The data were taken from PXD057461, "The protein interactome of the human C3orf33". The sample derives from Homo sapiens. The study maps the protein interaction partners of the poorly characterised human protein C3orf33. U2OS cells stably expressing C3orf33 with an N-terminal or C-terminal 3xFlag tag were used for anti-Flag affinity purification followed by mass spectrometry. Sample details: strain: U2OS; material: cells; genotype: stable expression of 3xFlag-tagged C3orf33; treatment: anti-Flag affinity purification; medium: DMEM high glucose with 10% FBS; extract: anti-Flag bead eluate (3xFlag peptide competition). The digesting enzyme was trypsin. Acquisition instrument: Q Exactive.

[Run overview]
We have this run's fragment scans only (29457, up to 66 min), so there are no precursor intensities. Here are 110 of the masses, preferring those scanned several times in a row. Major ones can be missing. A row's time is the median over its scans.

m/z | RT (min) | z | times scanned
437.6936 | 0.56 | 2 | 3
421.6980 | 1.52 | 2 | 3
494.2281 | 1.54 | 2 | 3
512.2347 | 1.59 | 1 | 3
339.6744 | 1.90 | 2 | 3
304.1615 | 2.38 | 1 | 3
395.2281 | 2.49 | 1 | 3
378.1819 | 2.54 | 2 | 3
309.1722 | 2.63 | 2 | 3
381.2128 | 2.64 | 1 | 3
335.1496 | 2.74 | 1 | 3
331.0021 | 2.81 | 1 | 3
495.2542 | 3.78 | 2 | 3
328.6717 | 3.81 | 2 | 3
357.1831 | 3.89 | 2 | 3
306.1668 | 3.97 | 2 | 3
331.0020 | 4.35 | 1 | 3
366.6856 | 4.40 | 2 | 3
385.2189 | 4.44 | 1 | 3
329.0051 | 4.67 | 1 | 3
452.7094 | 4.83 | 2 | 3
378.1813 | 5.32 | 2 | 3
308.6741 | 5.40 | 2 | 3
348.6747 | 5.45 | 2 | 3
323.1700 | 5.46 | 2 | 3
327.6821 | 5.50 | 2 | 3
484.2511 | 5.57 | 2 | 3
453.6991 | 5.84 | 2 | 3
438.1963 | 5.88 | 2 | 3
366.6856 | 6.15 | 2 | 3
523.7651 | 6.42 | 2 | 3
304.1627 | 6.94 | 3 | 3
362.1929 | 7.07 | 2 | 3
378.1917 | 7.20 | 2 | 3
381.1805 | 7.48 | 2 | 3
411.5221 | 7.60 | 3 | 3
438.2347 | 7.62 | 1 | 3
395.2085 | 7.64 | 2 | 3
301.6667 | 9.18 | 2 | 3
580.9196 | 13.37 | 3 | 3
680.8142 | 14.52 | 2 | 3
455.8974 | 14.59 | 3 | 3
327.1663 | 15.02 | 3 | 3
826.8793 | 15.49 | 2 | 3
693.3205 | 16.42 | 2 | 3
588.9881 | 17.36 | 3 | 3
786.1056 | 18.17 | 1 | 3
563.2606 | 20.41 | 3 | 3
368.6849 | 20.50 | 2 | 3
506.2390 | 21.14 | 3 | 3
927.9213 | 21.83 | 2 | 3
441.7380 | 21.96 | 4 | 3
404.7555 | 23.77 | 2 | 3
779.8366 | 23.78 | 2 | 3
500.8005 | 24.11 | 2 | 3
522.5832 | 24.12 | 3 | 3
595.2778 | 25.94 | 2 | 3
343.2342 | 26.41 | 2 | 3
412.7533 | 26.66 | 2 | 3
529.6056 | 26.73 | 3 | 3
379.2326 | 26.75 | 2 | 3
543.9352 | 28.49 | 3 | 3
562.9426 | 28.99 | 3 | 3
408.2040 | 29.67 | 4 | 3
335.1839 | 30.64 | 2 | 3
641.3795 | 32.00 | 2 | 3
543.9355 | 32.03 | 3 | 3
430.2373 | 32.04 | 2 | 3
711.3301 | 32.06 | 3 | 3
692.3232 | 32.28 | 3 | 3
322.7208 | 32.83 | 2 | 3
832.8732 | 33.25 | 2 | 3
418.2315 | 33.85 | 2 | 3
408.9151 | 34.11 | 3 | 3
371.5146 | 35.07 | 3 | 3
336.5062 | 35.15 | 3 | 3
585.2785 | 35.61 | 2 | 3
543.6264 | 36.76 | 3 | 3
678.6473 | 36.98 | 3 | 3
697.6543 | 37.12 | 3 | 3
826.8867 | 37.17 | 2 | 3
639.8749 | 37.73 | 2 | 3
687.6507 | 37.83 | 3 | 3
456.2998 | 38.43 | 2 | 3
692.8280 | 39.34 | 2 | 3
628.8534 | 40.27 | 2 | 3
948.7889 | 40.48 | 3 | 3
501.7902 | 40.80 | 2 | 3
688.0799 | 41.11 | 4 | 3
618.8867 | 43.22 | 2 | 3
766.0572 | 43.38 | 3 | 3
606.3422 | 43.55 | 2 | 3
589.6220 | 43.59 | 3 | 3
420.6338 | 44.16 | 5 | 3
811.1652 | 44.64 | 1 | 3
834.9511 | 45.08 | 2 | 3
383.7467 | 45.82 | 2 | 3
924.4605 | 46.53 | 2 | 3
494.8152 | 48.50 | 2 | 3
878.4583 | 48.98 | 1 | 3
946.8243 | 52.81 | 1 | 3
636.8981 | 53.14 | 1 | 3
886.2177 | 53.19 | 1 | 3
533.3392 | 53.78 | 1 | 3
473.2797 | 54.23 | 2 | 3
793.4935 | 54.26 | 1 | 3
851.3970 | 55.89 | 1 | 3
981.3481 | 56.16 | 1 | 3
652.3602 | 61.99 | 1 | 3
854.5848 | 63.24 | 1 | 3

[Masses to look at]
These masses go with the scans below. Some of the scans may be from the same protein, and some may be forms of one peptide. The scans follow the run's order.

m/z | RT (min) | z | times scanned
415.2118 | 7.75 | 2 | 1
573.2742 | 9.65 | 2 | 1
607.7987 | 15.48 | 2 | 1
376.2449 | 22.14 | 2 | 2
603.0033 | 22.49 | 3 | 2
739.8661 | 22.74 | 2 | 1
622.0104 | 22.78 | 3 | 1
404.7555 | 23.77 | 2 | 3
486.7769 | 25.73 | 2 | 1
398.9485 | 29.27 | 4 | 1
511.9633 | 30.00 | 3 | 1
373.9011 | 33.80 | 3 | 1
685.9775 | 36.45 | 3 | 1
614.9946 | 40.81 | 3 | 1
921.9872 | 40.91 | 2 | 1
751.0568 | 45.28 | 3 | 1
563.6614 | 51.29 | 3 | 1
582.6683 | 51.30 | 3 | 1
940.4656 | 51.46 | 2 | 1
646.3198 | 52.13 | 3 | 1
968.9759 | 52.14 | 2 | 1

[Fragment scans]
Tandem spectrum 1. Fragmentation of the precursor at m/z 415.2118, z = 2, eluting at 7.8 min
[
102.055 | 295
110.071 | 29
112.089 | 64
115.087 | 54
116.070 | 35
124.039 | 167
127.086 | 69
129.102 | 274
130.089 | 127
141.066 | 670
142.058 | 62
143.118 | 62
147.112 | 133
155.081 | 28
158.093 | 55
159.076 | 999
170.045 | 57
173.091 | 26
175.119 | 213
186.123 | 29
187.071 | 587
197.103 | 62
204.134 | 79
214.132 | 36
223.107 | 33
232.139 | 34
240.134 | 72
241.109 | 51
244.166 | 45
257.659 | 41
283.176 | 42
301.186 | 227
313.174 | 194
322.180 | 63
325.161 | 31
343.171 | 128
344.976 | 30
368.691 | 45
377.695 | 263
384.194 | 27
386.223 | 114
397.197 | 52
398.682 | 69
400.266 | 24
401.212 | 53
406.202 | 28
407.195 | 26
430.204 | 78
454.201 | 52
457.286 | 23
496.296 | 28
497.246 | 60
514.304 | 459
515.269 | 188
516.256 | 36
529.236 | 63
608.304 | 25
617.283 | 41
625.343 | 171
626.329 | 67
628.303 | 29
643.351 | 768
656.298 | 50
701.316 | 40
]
Interpreted peaks: E immonium 102.055, internal PG-CO 127.086, y1-H2O 129.102, y1 147.112, internal PG 155.081, a2 159.076, y2-H2O 186.123, b2 187.071, y2 204.134, internal GR 214.132, y5(2+) 257.659, y3-H2O 283.176, y3 301.186, y6-H2O(2+) 313.174, y6(2+) 322.180, internal EGR-H2O 325.161, internal EGR 343.171, y7-H2O(2+) 377.695, precursor-H2O(2+) 406.202, y4 457.286, y5 514.304, b5 529.236, y6-H2O 625.343, y6-NH3 626.329, y6 643.351
Shortlist:
#1 GEEGRPGK, probability 0.99
Source protein: Chromodomain-helicase-DNA-binding protein 4 (CHD4, Q14839)

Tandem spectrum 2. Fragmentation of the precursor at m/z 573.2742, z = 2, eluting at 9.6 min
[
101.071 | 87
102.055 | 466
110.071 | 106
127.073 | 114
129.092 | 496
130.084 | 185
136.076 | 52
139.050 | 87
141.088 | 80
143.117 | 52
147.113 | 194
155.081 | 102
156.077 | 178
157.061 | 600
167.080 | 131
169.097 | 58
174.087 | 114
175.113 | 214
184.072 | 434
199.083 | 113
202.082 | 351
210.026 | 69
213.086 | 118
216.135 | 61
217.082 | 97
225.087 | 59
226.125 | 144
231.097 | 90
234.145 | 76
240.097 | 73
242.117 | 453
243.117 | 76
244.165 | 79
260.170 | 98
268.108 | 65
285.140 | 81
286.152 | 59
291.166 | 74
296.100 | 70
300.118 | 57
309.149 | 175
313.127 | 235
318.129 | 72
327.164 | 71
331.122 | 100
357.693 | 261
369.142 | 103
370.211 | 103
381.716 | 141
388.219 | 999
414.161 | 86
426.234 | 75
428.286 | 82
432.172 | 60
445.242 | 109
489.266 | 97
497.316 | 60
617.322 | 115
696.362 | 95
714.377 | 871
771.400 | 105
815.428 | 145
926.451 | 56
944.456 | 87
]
Interpreted peaks: E immonium 102.055, y1-NH3 130.084, y1 147.113, internal PG 155.081, a2 174.087, b2-H2O 184.072, b2 202.082, internal ET-H2O 213.086, y2-H2O 216.135, internal SE 217.082, internal ET 231.097, y2 234.145, y3 291.166, internal SET-H2O 300.118, internal SET 318.129, internal TPGA 327.164, b3 331.122, y8(2+) 357.693, y4-H2O 370.211, y4 388.219, b4-H2O 414.161, b4 432.172, y5 489.266, y7 617.322, y8-H2O 696.362, y8 714.377, y9 815.428, y10-H2O 926.451
Shortlist:
#1 (cam)-GSETPGATPGSK, probability 0.75
Source protein: Splicing factor 3B subunit 1 (SF3B1, O75533), if the peptide is right

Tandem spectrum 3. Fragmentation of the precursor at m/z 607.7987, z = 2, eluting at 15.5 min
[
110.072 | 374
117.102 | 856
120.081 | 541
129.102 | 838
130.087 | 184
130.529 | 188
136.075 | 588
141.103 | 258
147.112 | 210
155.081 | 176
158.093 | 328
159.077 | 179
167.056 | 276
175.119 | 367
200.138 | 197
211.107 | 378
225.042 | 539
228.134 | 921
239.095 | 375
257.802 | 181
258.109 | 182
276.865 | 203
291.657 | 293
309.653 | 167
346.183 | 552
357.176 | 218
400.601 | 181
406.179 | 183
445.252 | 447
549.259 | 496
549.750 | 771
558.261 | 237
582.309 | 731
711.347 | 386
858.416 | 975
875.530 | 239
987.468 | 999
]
Interpreted peaks: H immonium 110.072, F immonium 120.081, y1-NH3 158.093, y1 175.119, a2 200.138, b2-NH3 211.107, b2 228.134, internal QE 258.109, y5(2+) 291.657, y3 346.183, b3 357.176, y4 445.252, y9-H2O(2+) 549.259, y9-NH3(2+) 549.750, y9(2+) 558.261, y5 582.309, y6 711.347, y7 858.416, y8 987.468
Shortlist:
#1 VQEFEHVNGR, probability 0.99
Source protein: Chromodomain-helicase-DNA-binding protein 4 (CHD4, Q14839)

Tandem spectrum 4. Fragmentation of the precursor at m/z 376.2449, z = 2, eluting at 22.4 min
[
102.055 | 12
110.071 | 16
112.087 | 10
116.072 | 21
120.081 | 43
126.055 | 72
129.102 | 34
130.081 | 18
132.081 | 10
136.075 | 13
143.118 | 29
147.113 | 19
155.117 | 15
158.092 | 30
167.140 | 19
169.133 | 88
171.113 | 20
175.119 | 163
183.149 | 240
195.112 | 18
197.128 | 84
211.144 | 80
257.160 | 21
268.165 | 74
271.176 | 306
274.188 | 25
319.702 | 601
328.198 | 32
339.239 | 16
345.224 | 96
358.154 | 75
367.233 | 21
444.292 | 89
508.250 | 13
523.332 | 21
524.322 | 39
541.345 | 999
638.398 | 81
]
Interpreted peaks: R-NH3 immonium 112.087, internal VA-CO 143.118, y1-NH3 158.092, internal PV-CO 169.133, internal VA 171.113, y1 175.119, a2 183.149, internal PP 195.112, internal PV 197.128, b2 211.144, y2-NH3 257.160, internal PVA 268.165, y5(2+) 271.176, y2 274.188, y6(2+) 319.702, y3-NH3 328.198, y3 345.224, internal PVAV 367.233, y4 444.292, y5-NH3 524.322, y5 541.345, y6 638.398
Shortlist:
#1 IPPVAVR, probability 0.99
Source protein: Chromodomain-helicase-DNA-binding protein 4 (CHD4, Q14839) (or a close relative)

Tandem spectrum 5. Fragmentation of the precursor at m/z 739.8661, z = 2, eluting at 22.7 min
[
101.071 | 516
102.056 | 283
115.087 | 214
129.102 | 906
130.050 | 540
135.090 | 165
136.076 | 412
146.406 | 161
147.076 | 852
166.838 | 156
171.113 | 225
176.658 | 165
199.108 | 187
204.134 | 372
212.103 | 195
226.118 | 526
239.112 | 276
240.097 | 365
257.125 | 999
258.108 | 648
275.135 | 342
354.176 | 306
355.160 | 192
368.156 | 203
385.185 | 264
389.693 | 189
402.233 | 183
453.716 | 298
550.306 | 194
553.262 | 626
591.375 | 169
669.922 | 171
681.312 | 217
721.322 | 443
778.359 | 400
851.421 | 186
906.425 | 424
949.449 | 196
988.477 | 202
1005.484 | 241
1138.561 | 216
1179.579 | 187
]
Interpreted peaks: a1 101.071, E immonium 102.056, y1-NH3 130.050, y1 147.076, b2 226.118, y2-H2O 257.125, y2-NH3 258.108, y2 275.135, internal PQQ 354.176, b3 355.160, b5 553.262, b7 778.359, b8 906.425, b9-NH3 988.477, b9 1005.484
Shortlist:
#1 (cam)-APEPTPQQVAQQQ, probability 0.70
Source protein: Chromodomain-helicase-DNA-binding protein 4 (CHD4, Q14839), if the peptide is right

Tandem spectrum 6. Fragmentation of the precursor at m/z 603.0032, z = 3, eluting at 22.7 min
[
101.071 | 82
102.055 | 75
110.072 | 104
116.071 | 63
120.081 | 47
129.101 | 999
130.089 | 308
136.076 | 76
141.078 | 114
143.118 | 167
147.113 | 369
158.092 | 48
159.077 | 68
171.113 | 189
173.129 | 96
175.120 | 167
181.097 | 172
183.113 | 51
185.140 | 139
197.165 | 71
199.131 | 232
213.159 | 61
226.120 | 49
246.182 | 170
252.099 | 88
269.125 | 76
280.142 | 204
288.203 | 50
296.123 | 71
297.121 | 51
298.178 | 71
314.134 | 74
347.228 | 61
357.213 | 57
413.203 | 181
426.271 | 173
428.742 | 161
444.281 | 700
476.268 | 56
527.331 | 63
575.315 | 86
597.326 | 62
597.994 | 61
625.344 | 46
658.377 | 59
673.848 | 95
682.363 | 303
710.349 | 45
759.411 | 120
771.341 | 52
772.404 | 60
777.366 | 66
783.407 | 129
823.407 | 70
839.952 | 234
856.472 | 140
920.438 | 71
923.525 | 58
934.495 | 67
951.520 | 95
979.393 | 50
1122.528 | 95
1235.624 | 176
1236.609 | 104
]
Interpreted peaks: E immonium 102.055, y1-H2O 129.101, y1 147.113, y2 246.182, internal DPT-H2O 296.123, internal PTV 298.178, internal DPT 314.134, y3 347.228, internal PTVD 413.203, y4-H2O 426.271, y8(2+) 428.742, y4 444.281, b8(2+) 476.268, b4 527.331, b10(2+) 575.315, precursor-NH3(3+) 597.326, y6 658.377, b12-NH3(2+) 673.848, b12(2+) 682.363, y7 759.411, b14-H2O(2+) 772.404, y14(2+) 783.407, y15(2+) 839.952, y8 856.472, a8 923.525, b8-NH3 934.495, b8 951.520
Shortlist:
#1 KLERPPETPTVDPTVK, probability 0.99
Source protein: Chromodomain-helicase-DNA-binding protein 4 (CHD4, Q14839)

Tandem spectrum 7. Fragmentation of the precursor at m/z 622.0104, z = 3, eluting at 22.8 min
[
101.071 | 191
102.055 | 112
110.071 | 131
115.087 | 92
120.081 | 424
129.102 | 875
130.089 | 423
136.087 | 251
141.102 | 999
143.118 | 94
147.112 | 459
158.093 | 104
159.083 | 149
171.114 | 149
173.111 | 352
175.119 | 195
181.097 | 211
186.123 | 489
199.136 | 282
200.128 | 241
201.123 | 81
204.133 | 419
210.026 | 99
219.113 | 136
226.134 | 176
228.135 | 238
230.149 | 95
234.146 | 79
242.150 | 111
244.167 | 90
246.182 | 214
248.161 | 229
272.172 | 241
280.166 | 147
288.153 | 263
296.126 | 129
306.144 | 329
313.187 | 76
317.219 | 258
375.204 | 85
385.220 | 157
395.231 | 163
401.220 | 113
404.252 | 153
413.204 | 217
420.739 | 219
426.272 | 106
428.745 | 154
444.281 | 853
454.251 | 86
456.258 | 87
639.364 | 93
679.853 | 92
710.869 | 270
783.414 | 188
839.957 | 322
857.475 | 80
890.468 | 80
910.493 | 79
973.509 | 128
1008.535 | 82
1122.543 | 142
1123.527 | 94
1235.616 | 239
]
Interpreted peaks: E immonium 102.055, y1-H2O 129.102, b2-H2O(2+) 141.102, y1 147.112, b1 186.123, y2 246.182, internal PTVD 413.204, y4-H2O 426.272, y8(2+) 428.745, y4 444.281, b7(2+) 454.251, b12(2+) 710.869, y14(2+) 783.414, y15(2+) 839.957, b7-NH3 890.468, b8 1008.535
Shortlist:
#1 (cam)-KLERPPETPTVDPTVK, probability 0.25
#2 K(cam)LERPPETPTVDPTVK, probability 0.15
Too few site-determining ions to place the modification firmly.
Source protein: Chromodomain-helicase-DNA-binding protein 4 (CHD4, Q14839), if the peptide is right

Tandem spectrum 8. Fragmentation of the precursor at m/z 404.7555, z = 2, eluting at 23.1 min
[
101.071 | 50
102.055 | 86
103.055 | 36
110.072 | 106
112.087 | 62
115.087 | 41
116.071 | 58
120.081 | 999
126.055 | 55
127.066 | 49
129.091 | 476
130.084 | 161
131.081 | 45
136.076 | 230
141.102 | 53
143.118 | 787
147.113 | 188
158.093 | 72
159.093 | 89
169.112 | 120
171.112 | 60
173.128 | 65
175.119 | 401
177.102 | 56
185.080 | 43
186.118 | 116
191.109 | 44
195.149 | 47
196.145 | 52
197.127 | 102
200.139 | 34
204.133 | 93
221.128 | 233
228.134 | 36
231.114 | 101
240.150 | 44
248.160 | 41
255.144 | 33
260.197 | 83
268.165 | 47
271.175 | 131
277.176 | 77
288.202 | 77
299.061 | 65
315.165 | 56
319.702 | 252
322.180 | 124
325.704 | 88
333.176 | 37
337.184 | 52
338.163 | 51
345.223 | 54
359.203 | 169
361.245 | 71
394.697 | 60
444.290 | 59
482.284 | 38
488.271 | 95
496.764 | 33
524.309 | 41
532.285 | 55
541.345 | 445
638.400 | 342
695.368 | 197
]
Relative to scan 4, the neutral mass is about 57.02 Da heavier. The peaks in common include scan 4's y1, y3, y4, y5, y5(2+), y6 and y6(2+). Moved by the same mass: scan 4's b2 to 268.165.
Interpreted peaks: R-NH3 immonium 112.087, a1 143.118, y1-NH3 158.093, b1 171.112, y1 175.119, b2 268.165, y5(2+) 271.175, y6(2+) 319.702, y3 345.223, y4 444.290, y5 541.345, y6 638.400
Shortlist:
#1 (cam)-IPPVAVR, probability 0.80
Source protein: Chromodomain-helicase-DNA-binding protein 4 (CHD4, Q14839) (or a close relative), if the peptide is right

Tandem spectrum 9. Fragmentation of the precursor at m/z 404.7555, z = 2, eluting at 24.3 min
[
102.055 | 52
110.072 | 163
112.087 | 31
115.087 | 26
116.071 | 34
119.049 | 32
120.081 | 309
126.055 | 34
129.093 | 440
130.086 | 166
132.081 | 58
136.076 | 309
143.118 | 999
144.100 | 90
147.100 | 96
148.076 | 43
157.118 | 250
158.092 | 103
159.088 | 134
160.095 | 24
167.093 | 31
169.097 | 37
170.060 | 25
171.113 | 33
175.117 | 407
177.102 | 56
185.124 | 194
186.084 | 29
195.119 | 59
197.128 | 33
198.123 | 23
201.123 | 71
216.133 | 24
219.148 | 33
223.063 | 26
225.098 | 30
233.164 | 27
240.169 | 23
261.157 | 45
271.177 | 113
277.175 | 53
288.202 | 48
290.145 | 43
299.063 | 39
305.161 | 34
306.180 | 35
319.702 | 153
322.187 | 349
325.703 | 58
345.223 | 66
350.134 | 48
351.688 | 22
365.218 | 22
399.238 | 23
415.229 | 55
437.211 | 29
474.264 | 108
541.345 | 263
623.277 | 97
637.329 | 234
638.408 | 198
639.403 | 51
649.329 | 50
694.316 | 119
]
Compared with scan 4, this peptide measures about 57.02 Da heavier. Shared peaks include that scan's y1, y3, y5, y5(2+), y6 and y6(2+).
Interpreted peaks: R-NH3 immonium 112.087, a1 143.118, y1-NH3 158.092, b1 171.113, y1 175.117, a2 240.169, y5(2+) 271.177, y6(2+) 319.702, y3 345.223, b3 365.218, y5 541.345, y6 638.408
Shortlist:
#1 (cam)-IPPVAVR, probability 0.85
Source protein: Chromodomain-helicase-DNA-binding protein 4 (CHD4, Q14839) (or a close relative)

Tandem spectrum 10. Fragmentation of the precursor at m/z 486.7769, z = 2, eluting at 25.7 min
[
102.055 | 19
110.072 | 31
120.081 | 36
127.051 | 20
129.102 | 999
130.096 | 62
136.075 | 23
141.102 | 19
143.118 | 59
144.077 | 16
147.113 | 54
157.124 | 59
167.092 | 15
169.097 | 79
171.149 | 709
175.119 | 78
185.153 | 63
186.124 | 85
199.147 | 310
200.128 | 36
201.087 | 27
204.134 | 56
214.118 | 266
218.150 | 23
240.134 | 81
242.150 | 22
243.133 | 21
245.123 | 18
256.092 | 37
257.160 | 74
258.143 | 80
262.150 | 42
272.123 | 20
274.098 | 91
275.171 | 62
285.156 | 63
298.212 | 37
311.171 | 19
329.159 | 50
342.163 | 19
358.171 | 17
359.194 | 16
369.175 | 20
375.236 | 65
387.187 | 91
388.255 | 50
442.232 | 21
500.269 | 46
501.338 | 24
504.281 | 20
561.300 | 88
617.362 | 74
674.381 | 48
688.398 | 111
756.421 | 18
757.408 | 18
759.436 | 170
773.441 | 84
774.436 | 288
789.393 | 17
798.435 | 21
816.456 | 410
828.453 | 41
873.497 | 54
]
Interpreted peaks: E immonium 102.055, a1 129.102, y1 175.119, a2 186.124, internal AE 201.087, b2 214.118, internal EI 243.133, y2-NH3 245.123, a3 257.160, y2 262.150, internal AAE 272.123, b3 285.156, y3 375.236, y5 617.362, y6 688.398, y7 759.436, b8 798.435, y8 816.456
Shortlist:
#1 (cam)-VGAAEIISR, probability 0.85
Source protein: Splicing factor 3B subunit 1 (SF3B1, O75533)

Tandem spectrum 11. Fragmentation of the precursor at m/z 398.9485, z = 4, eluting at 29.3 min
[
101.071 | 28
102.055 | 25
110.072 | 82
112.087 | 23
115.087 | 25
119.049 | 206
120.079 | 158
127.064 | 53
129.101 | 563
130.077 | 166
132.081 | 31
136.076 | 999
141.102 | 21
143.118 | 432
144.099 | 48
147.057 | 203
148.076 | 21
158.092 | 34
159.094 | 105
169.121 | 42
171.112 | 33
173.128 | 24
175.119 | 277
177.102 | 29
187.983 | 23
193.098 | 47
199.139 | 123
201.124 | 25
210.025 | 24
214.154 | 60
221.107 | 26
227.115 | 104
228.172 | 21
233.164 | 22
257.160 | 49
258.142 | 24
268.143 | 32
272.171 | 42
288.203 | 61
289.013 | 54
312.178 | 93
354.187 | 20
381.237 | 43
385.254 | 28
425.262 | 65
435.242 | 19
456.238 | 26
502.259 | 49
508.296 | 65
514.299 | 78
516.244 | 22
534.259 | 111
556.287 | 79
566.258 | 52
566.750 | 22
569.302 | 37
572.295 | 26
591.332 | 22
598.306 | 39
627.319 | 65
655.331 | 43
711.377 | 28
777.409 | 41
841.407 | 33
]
Interpreted peaks: E immonium 102.055, H immonium 110.072, R-NH3 immonium 112.087, Y immonium 136.076, y1-NH3 158.092, W immonium 159.094, y1 175.119, a2 193.098, y2 312.178, y3 425.262, y4-CH4SO 508.296, y8-CH4SO(2+) 534.259, y8(2+) 566.258, y4 572.295, y5-CH4SO 655.331
Shortlist:
#1 YGIKPEWM(ox)M(ox)IHR, probability 0.90
Source protein: Chromodomain-helicase-DNA-binding protein 4 (CHD4, Q14839) (or a close relative)

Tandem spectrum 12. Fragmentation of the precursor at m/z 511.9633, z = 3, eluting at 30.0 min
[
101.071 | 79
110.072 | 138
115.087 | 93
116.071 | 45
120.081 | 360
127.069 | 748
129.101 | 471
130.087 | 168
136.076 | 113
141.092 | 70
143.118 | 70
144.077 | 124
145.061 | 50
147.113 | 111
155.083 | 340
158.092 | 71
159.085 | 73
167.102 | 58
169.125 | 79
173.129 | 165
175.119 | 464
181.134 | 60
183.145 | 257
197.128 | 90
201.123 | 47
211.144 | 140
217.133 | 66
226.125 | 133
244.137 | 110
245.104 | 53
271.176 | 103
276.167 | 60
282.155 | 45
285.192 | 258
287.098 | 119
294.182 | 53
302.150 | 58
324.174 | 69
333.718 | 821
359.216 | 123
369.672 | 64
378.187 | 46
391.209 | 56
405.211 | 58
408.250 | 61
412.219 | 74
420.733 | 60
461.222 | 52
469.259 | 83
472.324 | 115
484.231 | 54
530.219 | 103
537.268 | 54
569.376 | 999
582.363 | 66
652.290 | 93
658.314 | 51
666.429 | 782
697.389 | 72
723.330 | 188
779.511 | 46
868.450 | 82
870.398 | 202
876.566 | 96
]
Interpreted peaks: a1 144.077, y1-NH3 158.092, y1 175.119, internal PL 211.144, y5(2+) 285.192, b2 287.098, y6(2+) 333.718, b6-NH3(2+) 369.672, b6(2+) 378.187, y4 472.324, b4 530.219, y5 569.376, b5 658.314, y6 666.429, y7 779.511, b7 868.450, y8 876.566
Shortlist:
#1 (cam)-NDKDKPLPPLLAR, probability 0.60
#2 ND(cam)KDKPLPPLLAR, probability 0.10
Too few site-determining ions to place the modification firmly.
Source protein: Chromodomain-helicase-DNA-binding protein 4 (CHD4, Q14839), if the peptide is right

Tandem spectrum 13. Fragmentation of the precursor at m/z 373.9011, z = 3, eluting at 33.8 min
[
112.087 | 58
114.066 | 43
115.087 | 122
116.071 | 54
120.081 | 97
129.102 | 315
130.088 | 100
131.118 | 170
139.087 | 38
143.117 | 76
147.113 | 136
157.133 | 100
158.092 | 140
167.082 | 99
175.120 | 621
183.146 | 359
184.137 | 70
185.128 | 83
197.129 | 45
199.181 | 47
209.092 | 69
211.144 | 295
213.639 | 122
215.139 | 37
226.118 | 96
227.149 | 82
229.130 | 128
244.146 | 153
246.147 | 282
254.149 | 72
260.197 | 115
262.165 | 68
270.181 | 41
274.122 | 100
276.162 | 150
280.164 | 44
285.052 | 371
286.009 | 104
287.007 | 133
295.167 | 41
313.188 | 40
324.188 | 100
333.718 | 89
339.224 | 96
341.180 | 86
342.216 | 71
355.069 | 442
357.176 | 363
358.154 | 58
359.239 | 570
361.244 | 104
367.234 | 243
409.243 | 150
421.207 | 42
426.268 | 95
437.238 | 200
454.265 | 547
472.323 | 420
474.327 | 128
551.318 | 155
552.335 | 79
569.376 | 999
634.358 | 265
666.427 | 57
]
Interpreted peaks: R-NH3 immonium 112.087, internal LA-CO 157.133, y1-NH3 158.092, y1 175.120, internal LA 185.128, internal PL 211.144, b2-H2O 226.118, y2-NH3 229.130, b5(2+) 276.162, a3 313.188, y6(2+) 333.718, b3 341.180, y3-NH3 342.216, y3 359.239, a4 426.268, b4-NH3 437.238, b4 454.265, y4 472.323, b5 551.318, y5 569.376, y6 666.427
Shortlist:
#1 DKPLPPLLAR, probability 0.98
Source protein: Chromodomain-helicase-DNA-binding protein 4 (CHD4, Q14839) (or a close relative)

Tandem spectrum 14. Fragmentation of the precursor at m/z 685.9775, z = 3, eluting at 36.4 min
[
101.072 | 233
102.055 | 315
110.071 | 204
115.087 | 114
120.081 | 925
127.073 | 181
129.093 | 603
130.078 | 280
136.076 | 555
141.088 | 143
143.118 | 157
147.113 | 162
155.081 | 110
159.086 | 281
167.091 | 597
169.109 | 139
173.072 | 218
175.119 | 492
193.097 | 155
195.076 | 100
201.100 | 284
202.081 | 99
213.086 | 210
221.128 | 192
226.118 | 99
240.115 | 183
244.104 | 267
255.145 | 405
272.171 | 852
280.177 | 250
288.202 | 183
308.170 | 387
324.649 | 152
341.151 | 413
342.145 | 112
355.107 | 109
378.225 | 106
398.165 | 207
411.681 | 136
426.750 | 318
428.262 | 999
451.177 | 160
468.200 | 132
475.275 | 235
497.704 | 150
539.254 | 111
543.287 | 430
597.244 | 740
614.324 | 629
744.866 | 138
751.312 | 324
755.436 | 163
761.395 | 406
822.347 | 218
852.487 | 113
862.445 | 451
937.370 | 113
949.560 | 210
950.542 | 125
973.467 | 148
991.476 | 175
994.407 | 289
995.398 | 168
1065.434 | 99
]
Interpreted peaks: E immonium 102.055, H immonium 110.071, F immonium 120.081, internal PG 155.081, a1 167.091, y1 175.119, internal PGA 226.118, y2-NH3 255.145, y2 272.171, a2 280.177, b2 308.170, internal PGADG 398.165, b7(2+) 411.681, y4 428.262, b3 468.200, b9(2+) 497.704, y5 543.287, b4 597.244, y6 614.324, b6 751.312, y7 761.395, b7 822.347, y8 862.445, b8 937.370, y9-H2O 973.467, y9 991.476, b9 994.407, b10 1065.434
Shortlist:
#1 H(cam)LC(cam)EPGADGAETFADGVPR, probability 0.45
#2 (cam)-HLC(cam)EPGADGAETFADGVPR, probability 0.25
Too few site-determining ions to place the modification firmly.
Source protein: Chromodomain-helicase-DNA-binding protein 4 (CHD4, Q14839) (or a close relative), if the peptide is right

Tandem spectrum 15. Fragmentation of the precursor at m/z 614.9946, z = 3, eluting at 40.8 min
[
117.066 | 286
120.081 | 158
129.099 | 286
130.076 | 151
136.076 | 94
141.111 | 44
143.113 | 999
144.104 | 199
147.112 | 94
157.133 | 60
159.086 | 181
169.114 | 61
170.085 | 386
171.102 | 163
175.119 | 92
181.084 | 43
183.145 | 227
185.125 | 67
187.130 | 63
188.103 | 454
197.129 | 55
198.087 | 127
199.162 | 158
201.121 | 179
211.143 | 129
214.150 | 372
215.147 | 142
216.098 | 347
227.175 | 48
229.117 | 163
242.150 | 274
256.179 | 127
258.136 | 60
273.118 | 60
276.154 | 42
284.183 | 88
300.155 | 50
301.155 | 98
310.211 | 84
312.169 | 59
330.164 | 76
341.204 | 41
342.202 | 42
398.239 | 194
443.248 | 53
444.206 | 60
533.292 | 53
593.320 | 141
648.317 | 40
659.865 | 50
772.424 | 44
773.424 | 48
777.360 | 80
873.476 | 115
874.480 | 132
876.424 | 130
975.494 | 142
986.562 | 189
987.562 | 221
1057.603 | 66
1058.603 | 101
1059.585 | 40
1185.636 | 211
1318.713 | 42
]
Interpreted peaks: a1 117.066, y1 147.112, a2 188.103, b2-H2O 198.087, b2 216.098, y2 276.154, internal AID 300.155, internal PIV 310.211, internal DLT 330.164, internal IDL 342.202, internal IDLT 443.248, b4 444.206, y4 533.292, y10(2+) 593.320, y5 648.317, y6 777.360, y7 876.424, y8 975.494, y10 1185.636
Shortlist:
#1 (cam)-SAIDLTPIVVEDKEEK, probability 0.70
Source protein: Chromodomain-helicase-DNA-binding protein 4 (CHD4, Q14839), if the peptide is right

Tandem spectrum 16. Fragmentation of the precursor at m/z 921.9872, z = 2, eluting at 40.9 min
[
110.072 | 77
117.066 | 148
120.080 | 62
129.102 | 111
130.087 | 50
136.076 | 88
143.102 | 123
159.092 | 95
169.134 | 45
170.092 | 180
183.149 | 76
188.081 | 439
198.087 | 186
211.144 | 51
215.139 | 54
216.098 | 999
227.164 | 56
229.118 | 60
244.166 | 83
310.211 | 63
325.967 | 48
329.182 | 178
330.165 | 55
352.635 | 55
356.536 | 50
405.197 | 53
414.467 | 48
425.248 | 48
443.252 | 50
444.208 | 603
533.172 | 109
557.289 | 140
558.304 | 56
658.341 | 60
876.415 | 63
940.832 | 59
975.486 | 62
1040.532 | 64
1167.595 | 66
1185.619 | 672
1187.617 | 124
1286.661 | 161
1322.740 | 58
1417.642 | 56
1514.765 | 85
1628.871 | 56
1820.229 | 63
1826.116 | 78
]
Interpreted peaks: a1 117.066, y1-H2O 129.102, y1-NH3 130.087, internal PI-CO 183.149, b2-H2O 198.087, internal PI 211.144, internal LT 215.139, b2 216.098, internal ID 229.118, internal PIV 310.211, b3 329.182, internal DLT 330.165, y3 405.197, b4 444.208, b5 557.289, b6 658.341, y7 876.415, y8 975.486, y10-H2O 1167.595, y10 1185.619, y11 1286.661, y13 1514.765
Shortlist:
#1 (cam)-SAIDLTPIVVEDKEEK, probability 0.75
Source protein: Chromodomain-helicase-DNA-binding protein 4 (CHD4, Q14839), if the peptide is right

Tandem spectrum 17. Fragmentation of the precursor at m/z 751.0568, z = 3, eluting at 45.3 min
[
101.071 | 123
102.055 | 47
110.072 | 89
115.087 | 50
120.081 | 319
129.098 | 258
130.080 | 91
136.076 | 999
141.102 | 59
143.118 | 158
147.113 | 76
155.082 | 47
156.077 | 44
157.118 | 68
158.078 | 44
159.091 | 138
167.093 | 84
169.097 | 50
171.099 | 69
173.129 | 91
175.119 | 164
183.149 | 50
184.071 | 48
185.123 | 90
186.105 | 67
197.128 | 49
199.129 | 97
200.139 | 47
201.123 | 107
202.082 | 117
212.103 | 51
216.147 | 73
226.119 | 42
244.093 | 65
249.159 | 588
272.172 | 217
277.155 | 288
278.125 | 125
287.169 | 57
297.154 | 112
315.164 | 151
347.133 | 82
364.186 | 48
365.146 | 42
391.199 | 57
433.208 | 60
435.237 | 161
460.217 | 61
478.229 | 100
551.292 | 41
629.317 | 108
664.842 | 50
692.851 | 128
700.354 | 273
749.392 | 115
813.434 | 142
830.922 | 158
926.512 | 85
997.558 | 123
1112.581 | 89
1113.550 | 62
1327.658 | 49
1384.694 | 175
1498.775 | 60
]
Interpreted peaks: Q immonium 101.071, H immonium 110.072, Y immonium 136.076, internal SI-CO 173.129, y1 175.119, internal NS-H2O 184.071, internal SI 201.123, internal NS 202.082, internal QD 244.093, a2 249.159, y2 272.172, b2 277.155, y4(2+) 315.164, internal YNS-H2O 347.133, internal SIY 364.186, internal YNS 365.146, b3 391.199, y3 435.237, b4-H2O 460.217, b4 478.229, y4 629.317, y12(2+) 692.851, y5 700.354, y13(2+) 749.392, y6 813.434, y14(2+) 830.922, y7 926.512, y8 997.558, y9 1112.581, y11 1327.658, y12 1384.694
Shortlist:
#1 IYNSIYIGSQDALIAH(cam)YPR, probability 0.90
Source protein: Splicing factor 3B subunit 1 (SF3B1, O75533)

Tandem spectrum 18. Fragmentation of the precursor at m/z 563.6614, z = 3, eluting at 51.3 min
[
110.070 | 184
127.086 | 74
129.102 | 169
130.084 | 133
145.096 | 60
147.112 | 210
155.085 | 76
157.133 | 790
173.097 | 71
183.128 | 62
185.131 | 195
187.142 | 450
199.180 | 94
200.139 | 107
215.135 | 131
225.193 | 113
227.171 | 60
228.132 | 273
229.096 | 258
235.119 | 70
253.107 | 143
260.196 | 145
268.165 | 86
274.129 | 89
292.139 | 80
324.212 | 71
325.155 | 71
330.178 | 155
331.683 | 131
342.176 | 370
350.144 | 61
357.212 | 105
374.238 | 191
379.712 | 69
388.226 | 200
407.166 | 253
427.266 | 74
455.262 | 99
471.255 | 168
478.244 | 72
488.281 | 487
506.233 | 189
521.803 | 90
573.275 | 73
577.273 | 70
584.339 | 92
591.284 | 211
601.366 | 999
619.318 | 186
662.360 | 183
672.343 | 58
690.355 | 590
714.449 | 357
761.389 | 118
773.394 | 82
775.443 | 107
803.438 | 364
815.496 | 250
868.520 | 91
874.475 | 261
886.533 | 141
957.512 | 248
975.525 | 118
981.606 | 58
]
Interpreted peaks: H immonium 110.070, y1-H2O 129.102, y1-NH3 130.084, y1 147.112, a2 157.133, b2 185.131, internal LN-CO 200.139, internal LN 228.132, internal PH 235.119, y2 260.196, internal IGP 268.165, internal GPH 292.139, internal LNN 342.176, internal PHD 350.144, y3-NH3 357.212, y3 374.238, internal GPHD 407.166, internal LLNN 455.262, y4-NH3 471.255, y4 488.281, b6-H2O 573.275, y5-NH3 584.339, b6 591.284, y5 601.366, a7 662.360, b7-H2O 672.343, b7 690.355, y6 714.449, a8 775.443, b8 803.438, y7 815.496, y8-H2O 868.520, b9 874.475, y8 886.533, b10-H2O 957.512, b10 975.525, y9-H2O 981.606
Shortlist:
#1 AIGPHDVLATLLNNLK, probability 0.99
Source protein: Splicing factor 3B subunit 1 (SF3B1, O75533)

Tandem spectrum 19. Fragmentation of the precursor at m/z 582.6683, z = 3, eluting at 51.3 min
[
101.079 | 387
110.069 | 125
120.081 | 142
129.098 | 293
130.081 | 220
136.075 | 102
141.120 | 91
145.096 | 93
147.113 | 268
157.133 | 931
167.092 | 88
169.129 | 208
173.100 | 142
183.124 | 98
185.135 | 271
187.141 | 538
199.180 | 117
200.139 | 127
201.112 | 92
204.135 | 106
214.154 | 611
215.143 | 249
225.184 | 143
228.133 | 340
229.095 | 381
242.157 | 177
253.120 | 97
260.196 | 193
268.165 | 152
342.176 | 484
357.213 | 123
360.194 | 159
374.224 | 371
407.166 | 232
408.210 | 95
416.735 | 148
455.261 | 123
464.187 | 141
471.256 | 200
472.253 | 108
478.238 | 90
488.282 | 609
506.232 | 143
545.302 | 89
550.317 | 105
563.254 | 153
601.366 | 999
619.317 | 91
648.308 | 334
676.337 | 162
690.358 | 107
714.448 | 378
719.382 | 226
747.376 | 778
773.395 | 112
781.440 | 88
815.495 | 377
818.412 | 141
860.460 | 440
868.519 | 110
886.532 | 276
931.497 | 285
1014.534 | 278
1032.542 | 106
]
Relative to scan 18, the neutral mass is about 57.02 Da heavier. The peaks in common include scan 18's y1, y2, y4, y5, y6, y7 and y8. Shifted by that mass: scan 18's b6 to 648.308, b7 to 747.376, b8 to 860.460, b9 to 931.497, b10 to 1032.542.
Interpreted peaks: H immonium 110.069, y1 147.113, a2 157.133, internal LN-CO 200.139, a3 214.154, internal LN 228.133, y2 260.196, internal IGP 268.165, internal LNN 342.176, y3-NH3 357.213, internal PH(cam)D 407.166, internal LLNN 455.261, internal GPH(cam)D 464.187, y4-NH3 471.256, y4 488.282, internal PH(cam)DV 506.232, y5 601.366, internal PH(cam)DVL 619.317, b6 648.308, internal PH(cam)DVLA 690.358, y6 714.448, a7 719.382, b7 747.376, y14(2+) 781.440, y7 815.495, b8 860.460, y8-H2O 868.519, y8 886.532, b9 931.497, b10-H2O 1014.534, b10 1032.542
Shortlist:
#1 AIGPH(cam)DVLATLLNNLK, probability 0.55
#2 (cam)-AIGPHDVLATLLNNLK, probability 0.10
#3 AIGPHD(cam)VLATLLNNLK, probability 0.05
Too few site-determining ions to place the modification firmly.
Source protein: Splicing factor 3B subunit 1 (SF3B1, O75533), if the peptide is right

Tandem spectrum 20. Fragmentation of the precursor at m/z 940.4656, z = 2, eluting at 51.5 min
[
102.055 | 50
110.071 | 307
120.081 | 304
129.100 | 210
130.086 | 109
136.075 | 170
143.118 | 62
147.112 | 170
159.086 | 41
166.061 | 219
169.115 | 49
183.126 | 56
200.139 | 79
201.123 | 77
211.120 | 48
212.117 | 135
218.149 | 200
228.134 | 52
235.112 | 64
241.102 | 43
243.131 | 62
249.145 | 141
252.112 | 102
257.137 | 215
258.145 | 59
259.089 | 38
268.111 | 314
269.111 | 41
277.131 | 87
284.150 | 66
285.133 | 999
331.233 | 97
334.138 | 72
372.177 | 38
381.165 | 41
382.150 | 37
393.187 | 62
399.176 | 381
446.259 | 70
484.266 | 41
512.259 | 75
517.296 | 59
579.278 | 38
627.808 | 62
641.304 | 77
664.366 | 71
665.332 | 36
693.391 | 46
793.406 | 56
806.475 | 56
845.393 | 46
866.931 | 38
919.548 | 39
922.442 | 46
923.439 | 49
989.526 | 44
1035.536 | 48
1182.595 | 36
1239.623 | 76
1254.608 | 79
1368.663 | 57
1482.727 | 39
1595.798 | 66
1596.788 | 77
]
Interpreted peaks: E immonium 102.055, H immonium 110.071, F immonium 120.081, y1-NH3 130.086, y1 147.112, y2-H2O 200.139, y2-NH3 201.123, y2 218.149, internal NL 228.134, internal LE 243.131, a2 257.137, b2 285.133, y3 331.233, internal EGF 334.138, internal LEE 372.177, b3-H2O 381.165, b3-NH3 382.150, b3 399.176, y4 446.259, a4 484.266, b4 512.259, y5 517.296, b5 641.304, y6 664.366, y7 793.406, b7 845.393, y15(2+) 866.931, y8 922.442, y8+i 923.439, y9 1035.536, y10 1182.595, y11 1239.623, y12 1368.663, y14 1595.798, y14+i 1596.788
Shortlist:
#1 FHNLEGFLEEFADIAK, probability 0.99
Source protein: Chromodomain-helicase-DNA-binding protein 4 (CHD4, Q14839)

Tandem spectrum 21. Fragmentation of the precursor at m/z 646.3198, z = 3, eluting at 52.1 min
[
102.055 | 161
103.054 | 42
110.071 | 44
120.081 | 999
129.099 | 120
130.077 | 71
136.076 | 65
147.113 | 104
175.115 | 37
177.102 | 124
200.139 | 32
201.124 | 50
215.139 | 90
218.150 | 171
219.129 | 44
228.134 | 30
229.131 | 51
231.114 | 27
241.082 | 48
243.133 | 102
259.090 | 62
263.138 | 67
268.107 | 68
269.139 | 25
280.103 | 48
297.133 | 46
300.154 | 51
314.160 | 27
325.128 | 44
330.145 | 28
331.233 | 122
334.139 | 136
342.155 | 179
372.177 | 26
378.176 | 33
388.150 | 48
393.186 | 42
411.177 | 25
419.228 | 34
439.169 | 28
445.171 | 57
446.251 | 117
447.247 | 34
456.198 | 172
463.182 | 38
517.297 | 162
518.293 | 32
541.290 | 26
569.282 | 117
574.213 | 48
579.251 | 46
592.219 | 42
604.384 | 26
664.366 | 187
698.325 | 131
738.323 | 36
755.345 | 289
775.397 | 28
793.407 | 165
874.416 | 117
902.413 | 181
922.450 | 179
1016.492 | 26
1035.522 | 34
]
Interpreted peaks: E immonium 102.055, H immonium 110.071, F immonium 120.081, y1 147.113, a1 177.102, y2-H2O 200.139, y2-NH3 201.124, internal LE-CO 215.139, y2 218.150, internal NL 228.134, internal EE-H2O 241.082, internal LE 243.133, internal EE 259.090, internal LEG 300.154, a2 314.160, y3 331.233, internal EGF 334.139, b2 342.155, internal LEE 372.177, b6(2+) 378.176, b3-NH3 439.169, b3 456.198, internal EFAD 463.182, y5 517.297, a4 541.290, b4 569.282, y6 664.366, b5 698.325, b6-NH3 738.323, b6 755.345, y7-H2O 775.397, y7 793.407, a7 874.416, b7 902.413, y8 922.450
Shortlist:
#1 (cam)-FHNLEGFLEEFADIAK, probability 0.45
#2 FH(cam)NLEGFLEEFADIAK, probability 0.30
Too few site-determining ions to place the modification firmly.
Source protein: Chromodomain-helicase-DNA-binding protein 4 (CHD4, Q14839), if the peptide is right

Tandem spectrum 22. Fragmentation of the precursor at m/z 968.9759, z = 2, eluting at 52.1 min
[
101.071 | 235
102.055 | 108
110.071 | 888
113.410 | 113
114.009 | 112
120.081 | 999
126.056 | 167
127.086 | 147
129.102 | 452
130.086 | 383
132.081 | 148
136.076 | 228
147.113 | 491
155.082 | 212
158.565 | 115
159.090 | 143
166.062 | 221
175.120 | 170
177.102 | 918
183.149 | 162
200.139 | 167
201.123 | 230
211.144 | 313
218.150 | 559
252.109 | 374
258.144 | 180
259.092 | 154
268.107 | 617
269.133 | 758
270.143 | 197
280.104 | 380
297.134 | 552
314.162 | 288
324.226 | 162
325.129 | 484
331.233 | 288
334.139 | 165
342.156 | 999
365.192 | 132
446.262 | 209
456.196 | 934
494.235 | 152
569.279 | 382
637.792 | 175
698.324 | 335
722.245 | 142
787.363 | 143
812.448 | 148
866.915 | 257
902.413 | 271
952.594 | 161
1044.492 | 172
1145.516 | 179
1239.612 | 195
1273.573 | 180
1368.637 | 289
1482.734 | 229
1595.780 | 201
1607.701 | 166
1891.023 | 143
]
Interpreted peaks: E immonium 102.055, H immonium 110.071, F immonium 120.081, y1-H2O 129.102, y1-NH3 130.086, y1 147.113, y2-H2O 200.139, y2-NH3 201.123, y2 218.150, internal EE 259.092, a2 314.162, y3 331.233, internal EGF 334.139, b2 342.156, y4 446.262, b3 456.196, b4 569.279, b5 698.324, b7 902.413, y11 1239.612, b10 1273.573, y14 1595.780
Shortlist:
#1 FH(cam)NLEGFLEEFADIAK, probability 0.50
#2 (cam)-FHNLEGFLEEFADIAK, probability 0.40
Too few site-determining ions to place the modification firmly.
Source protein: Chromodomain-helicase-DNA-binding protein 4 (CHD4, Q14839)

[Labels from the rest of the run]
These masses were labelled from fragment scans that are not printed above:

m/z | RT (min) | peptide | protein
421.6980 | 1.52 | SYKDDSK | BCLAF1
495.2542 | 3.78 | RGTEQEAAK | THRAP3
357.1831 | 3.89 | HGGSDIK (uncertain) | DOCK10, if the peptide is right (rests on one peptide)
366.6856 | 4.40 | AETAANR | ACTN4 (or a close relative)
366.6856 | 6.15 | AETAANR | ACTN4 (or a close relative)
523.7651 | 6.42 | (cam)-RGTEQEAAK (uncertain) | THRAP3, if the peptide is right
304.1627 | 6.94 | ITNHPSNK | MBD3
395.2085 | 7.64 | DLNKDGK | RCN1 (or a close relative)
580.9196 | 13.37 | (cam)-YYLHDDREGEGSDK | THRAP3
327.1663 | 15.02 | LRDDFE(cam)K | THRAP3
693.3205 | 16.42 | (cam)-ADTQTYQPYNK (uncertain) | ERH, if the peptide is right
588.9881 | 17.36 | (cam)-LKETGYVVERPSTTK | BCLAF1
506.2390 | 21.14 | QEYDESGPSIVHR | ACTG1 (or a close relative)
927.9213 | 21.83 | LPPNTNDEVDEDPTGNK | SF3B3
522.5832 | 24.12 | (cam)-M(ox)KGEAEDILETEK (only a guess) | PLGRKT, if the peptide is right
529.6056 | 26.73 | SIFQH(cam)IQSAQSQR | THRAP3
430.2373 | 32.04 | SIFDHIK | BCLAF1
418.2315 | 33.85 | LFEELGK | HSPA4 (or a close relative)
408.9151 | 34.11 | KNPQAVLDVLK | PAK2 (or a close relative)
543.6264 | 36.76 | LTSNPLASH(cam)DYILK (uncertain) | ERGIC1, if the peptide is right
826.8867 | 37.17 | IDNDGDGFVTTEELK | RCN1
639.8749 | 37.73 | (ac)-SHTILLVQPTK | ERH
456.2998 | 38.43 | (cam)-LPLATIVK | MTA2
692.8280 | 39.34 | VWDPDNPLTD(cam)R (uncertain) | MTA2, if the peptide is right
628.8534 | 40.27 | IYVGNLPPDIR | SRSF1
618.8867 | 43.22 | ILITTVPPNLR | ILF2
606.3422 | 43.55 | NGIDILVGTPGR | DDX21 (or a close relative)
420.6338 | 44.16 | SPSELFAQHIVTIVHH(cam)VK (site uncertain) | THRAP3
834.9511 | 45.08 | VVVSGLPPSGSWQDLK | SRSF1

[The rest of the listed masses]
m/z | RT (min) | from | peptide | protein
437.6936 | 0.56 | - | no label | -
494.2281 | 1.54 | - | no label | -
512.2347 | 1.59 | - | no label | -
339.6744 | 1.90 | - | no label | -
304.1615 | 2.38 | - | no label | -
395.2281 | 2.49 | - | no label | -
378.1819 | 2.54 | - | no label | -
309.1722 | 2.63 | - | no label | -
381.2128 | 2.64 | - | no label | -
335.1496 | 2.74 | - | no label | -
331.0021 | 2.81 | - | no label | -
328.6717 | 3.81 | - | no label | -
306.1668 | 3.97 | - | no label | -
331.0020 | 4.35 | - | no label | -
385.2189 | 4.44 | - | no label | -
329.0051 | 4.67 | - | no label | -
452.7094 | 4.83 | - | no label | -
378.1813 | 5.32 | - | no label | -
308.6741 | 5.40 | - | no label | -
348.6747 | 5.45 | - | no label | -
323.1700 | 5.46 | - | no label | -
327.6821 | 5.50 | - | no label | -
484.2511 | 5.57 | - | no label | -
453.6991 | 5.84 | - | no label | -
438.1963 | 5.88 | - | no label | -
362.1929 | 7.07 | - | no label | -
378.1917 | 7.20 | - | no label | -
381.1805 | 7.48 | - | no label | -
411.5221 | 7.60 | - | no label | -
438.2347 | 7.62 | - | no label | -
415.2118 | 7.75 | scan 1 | GEEGRPGK | CHD4
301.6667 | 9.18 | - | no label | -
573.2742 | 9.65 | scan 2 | (cam)-GSETPGATPGSK (uncertain) | SF3B1, if the peptide is right
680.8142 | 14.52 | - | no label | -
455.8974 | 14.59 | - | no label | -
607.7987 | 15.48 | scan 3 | VQEFEHVNGR | CHD4
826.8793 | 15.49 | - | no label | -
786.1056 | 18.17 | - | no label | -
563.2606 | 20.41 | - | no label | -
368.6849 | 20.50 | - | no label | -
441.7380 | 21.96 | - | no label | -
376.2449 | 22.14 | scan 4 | IPPVAVR | CHD4 (or a close relative)
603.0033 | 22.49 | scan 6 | KLERPPETPTVDPTVK | CHD4
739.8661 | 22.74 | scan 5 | (cam)-APEPTPQQVAQQQ (uncertain) | CHD4, if the peptide is right
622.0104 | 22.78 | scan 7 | (cam)-KLERPPETPTVDPTVK (only a guess) | CHD4, if the peptide is right
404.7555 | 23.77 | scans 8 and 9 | (cam)-IPPVAVR | CHD4 (or a close relative)
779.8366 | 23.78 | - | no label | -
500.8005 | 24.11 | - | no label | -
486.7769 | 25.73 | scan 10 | (cam)-VGAAEIISR | SF3B1
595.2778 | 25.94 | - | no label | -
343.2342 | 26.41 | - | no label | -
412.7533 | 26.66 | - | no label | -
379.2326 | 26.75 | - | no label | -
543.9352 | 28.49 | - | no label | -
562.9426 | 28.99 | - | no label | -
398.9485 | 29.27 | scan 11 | YGIKPEWM(ox)M(ox)IHR | CHD4 (or a close relative)
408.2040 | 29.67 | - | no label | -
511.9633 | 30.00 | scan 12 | (cam)-NDKDKPLPPLLAR (uncertain) | CHD4, if the peptide is right
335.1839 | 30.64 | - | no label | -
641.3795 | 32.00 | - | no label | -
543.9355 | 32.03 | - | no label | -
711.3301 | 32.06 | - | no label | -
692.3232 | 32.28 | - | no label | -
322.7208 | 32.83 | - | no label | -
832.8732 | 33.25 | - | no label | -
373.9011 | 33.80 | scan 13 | DKPLPPLLAR | CHD4 (or a close relative)
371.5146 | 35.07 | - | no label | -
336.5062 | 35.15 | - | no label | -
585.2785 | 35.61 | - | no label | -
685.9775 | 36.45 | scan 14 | H(cam)LC(cam)EPGADGAETFADGVPR (only a guess) | CHD4 (or a close relative), if the peptide is right
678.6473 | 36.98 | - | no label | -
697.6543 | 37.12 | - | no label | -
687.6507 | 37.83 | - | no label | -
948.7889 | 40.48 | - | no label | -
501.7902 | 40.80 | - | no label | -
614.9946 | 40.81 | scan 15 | (cam)-SAIDLTPIVVEDKEEK (uncertain) | CHD4, if the peptide is right
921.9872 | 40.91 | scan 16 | (cam)-SAIDLTPIVVEDKEEK (uncertain) | CHD4, if the peptide is right
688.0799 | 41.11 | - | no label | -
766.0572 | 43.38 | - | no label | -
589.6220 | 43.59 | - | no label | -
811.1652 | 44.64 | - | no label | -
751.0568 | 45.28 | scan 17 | IYNSIYIGSQDALIAH(cam)YPR | SF3B1
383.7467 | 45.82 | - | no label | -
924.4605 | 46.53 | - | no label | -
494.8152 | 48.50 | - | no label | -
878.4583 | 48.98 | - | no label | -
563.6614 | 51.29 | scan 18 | AIGPHDVLATLLNNLK | SF3B1
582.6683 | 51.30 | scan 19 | AIGPH(cam)DVLATLLNNLK (uncertain) | SF3B1, if the peptide is right
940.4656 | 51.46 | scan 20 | FHNLEGFLEEFADIAK | CHD4
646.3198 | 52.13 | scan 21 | (cam)-FHNLEGFLEEFADIAK (only a guess) | CHD4, if the peptide is right
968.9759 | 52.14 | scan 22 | FH(cam)NLEGFLEEFADIAK (site uncertain) | CHD4
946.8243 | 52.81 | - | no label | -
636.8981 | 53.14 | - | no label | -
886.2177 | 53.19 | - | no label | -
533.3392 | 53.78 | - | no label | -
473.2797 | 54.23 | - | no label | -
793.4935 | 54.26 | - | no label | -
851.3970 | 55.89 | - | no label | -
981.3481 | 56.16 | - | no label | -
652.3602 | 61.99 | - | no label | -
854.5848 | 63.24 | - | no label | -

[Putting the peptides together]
- Scans 1, 3, 4, 6, 9, 11, 13, 20 and 22: 7 peptides of Chromodomain-helicase-DNA-binding protein 4 (CHD4, Q14839). These scans cover residues 615-626, 680-687, 696-711, 924-939, 1397-1406, 1506-1515 and 1878-1884 of its 1912 residues. 3 of the peptides could also come from a close relative. Scans 5, 7, 8, 12, 14, 15, 16 and 21 may belong here too.
- Scans 10, 17 and 18: 3 peptides of Splicing factor 3B subunit 1 (SF3B1, O75533). These scans cover residues 844-852, 1087-1102 and 1268-1286 of its 1304 residues. Scans 2 and 19 may belong here too.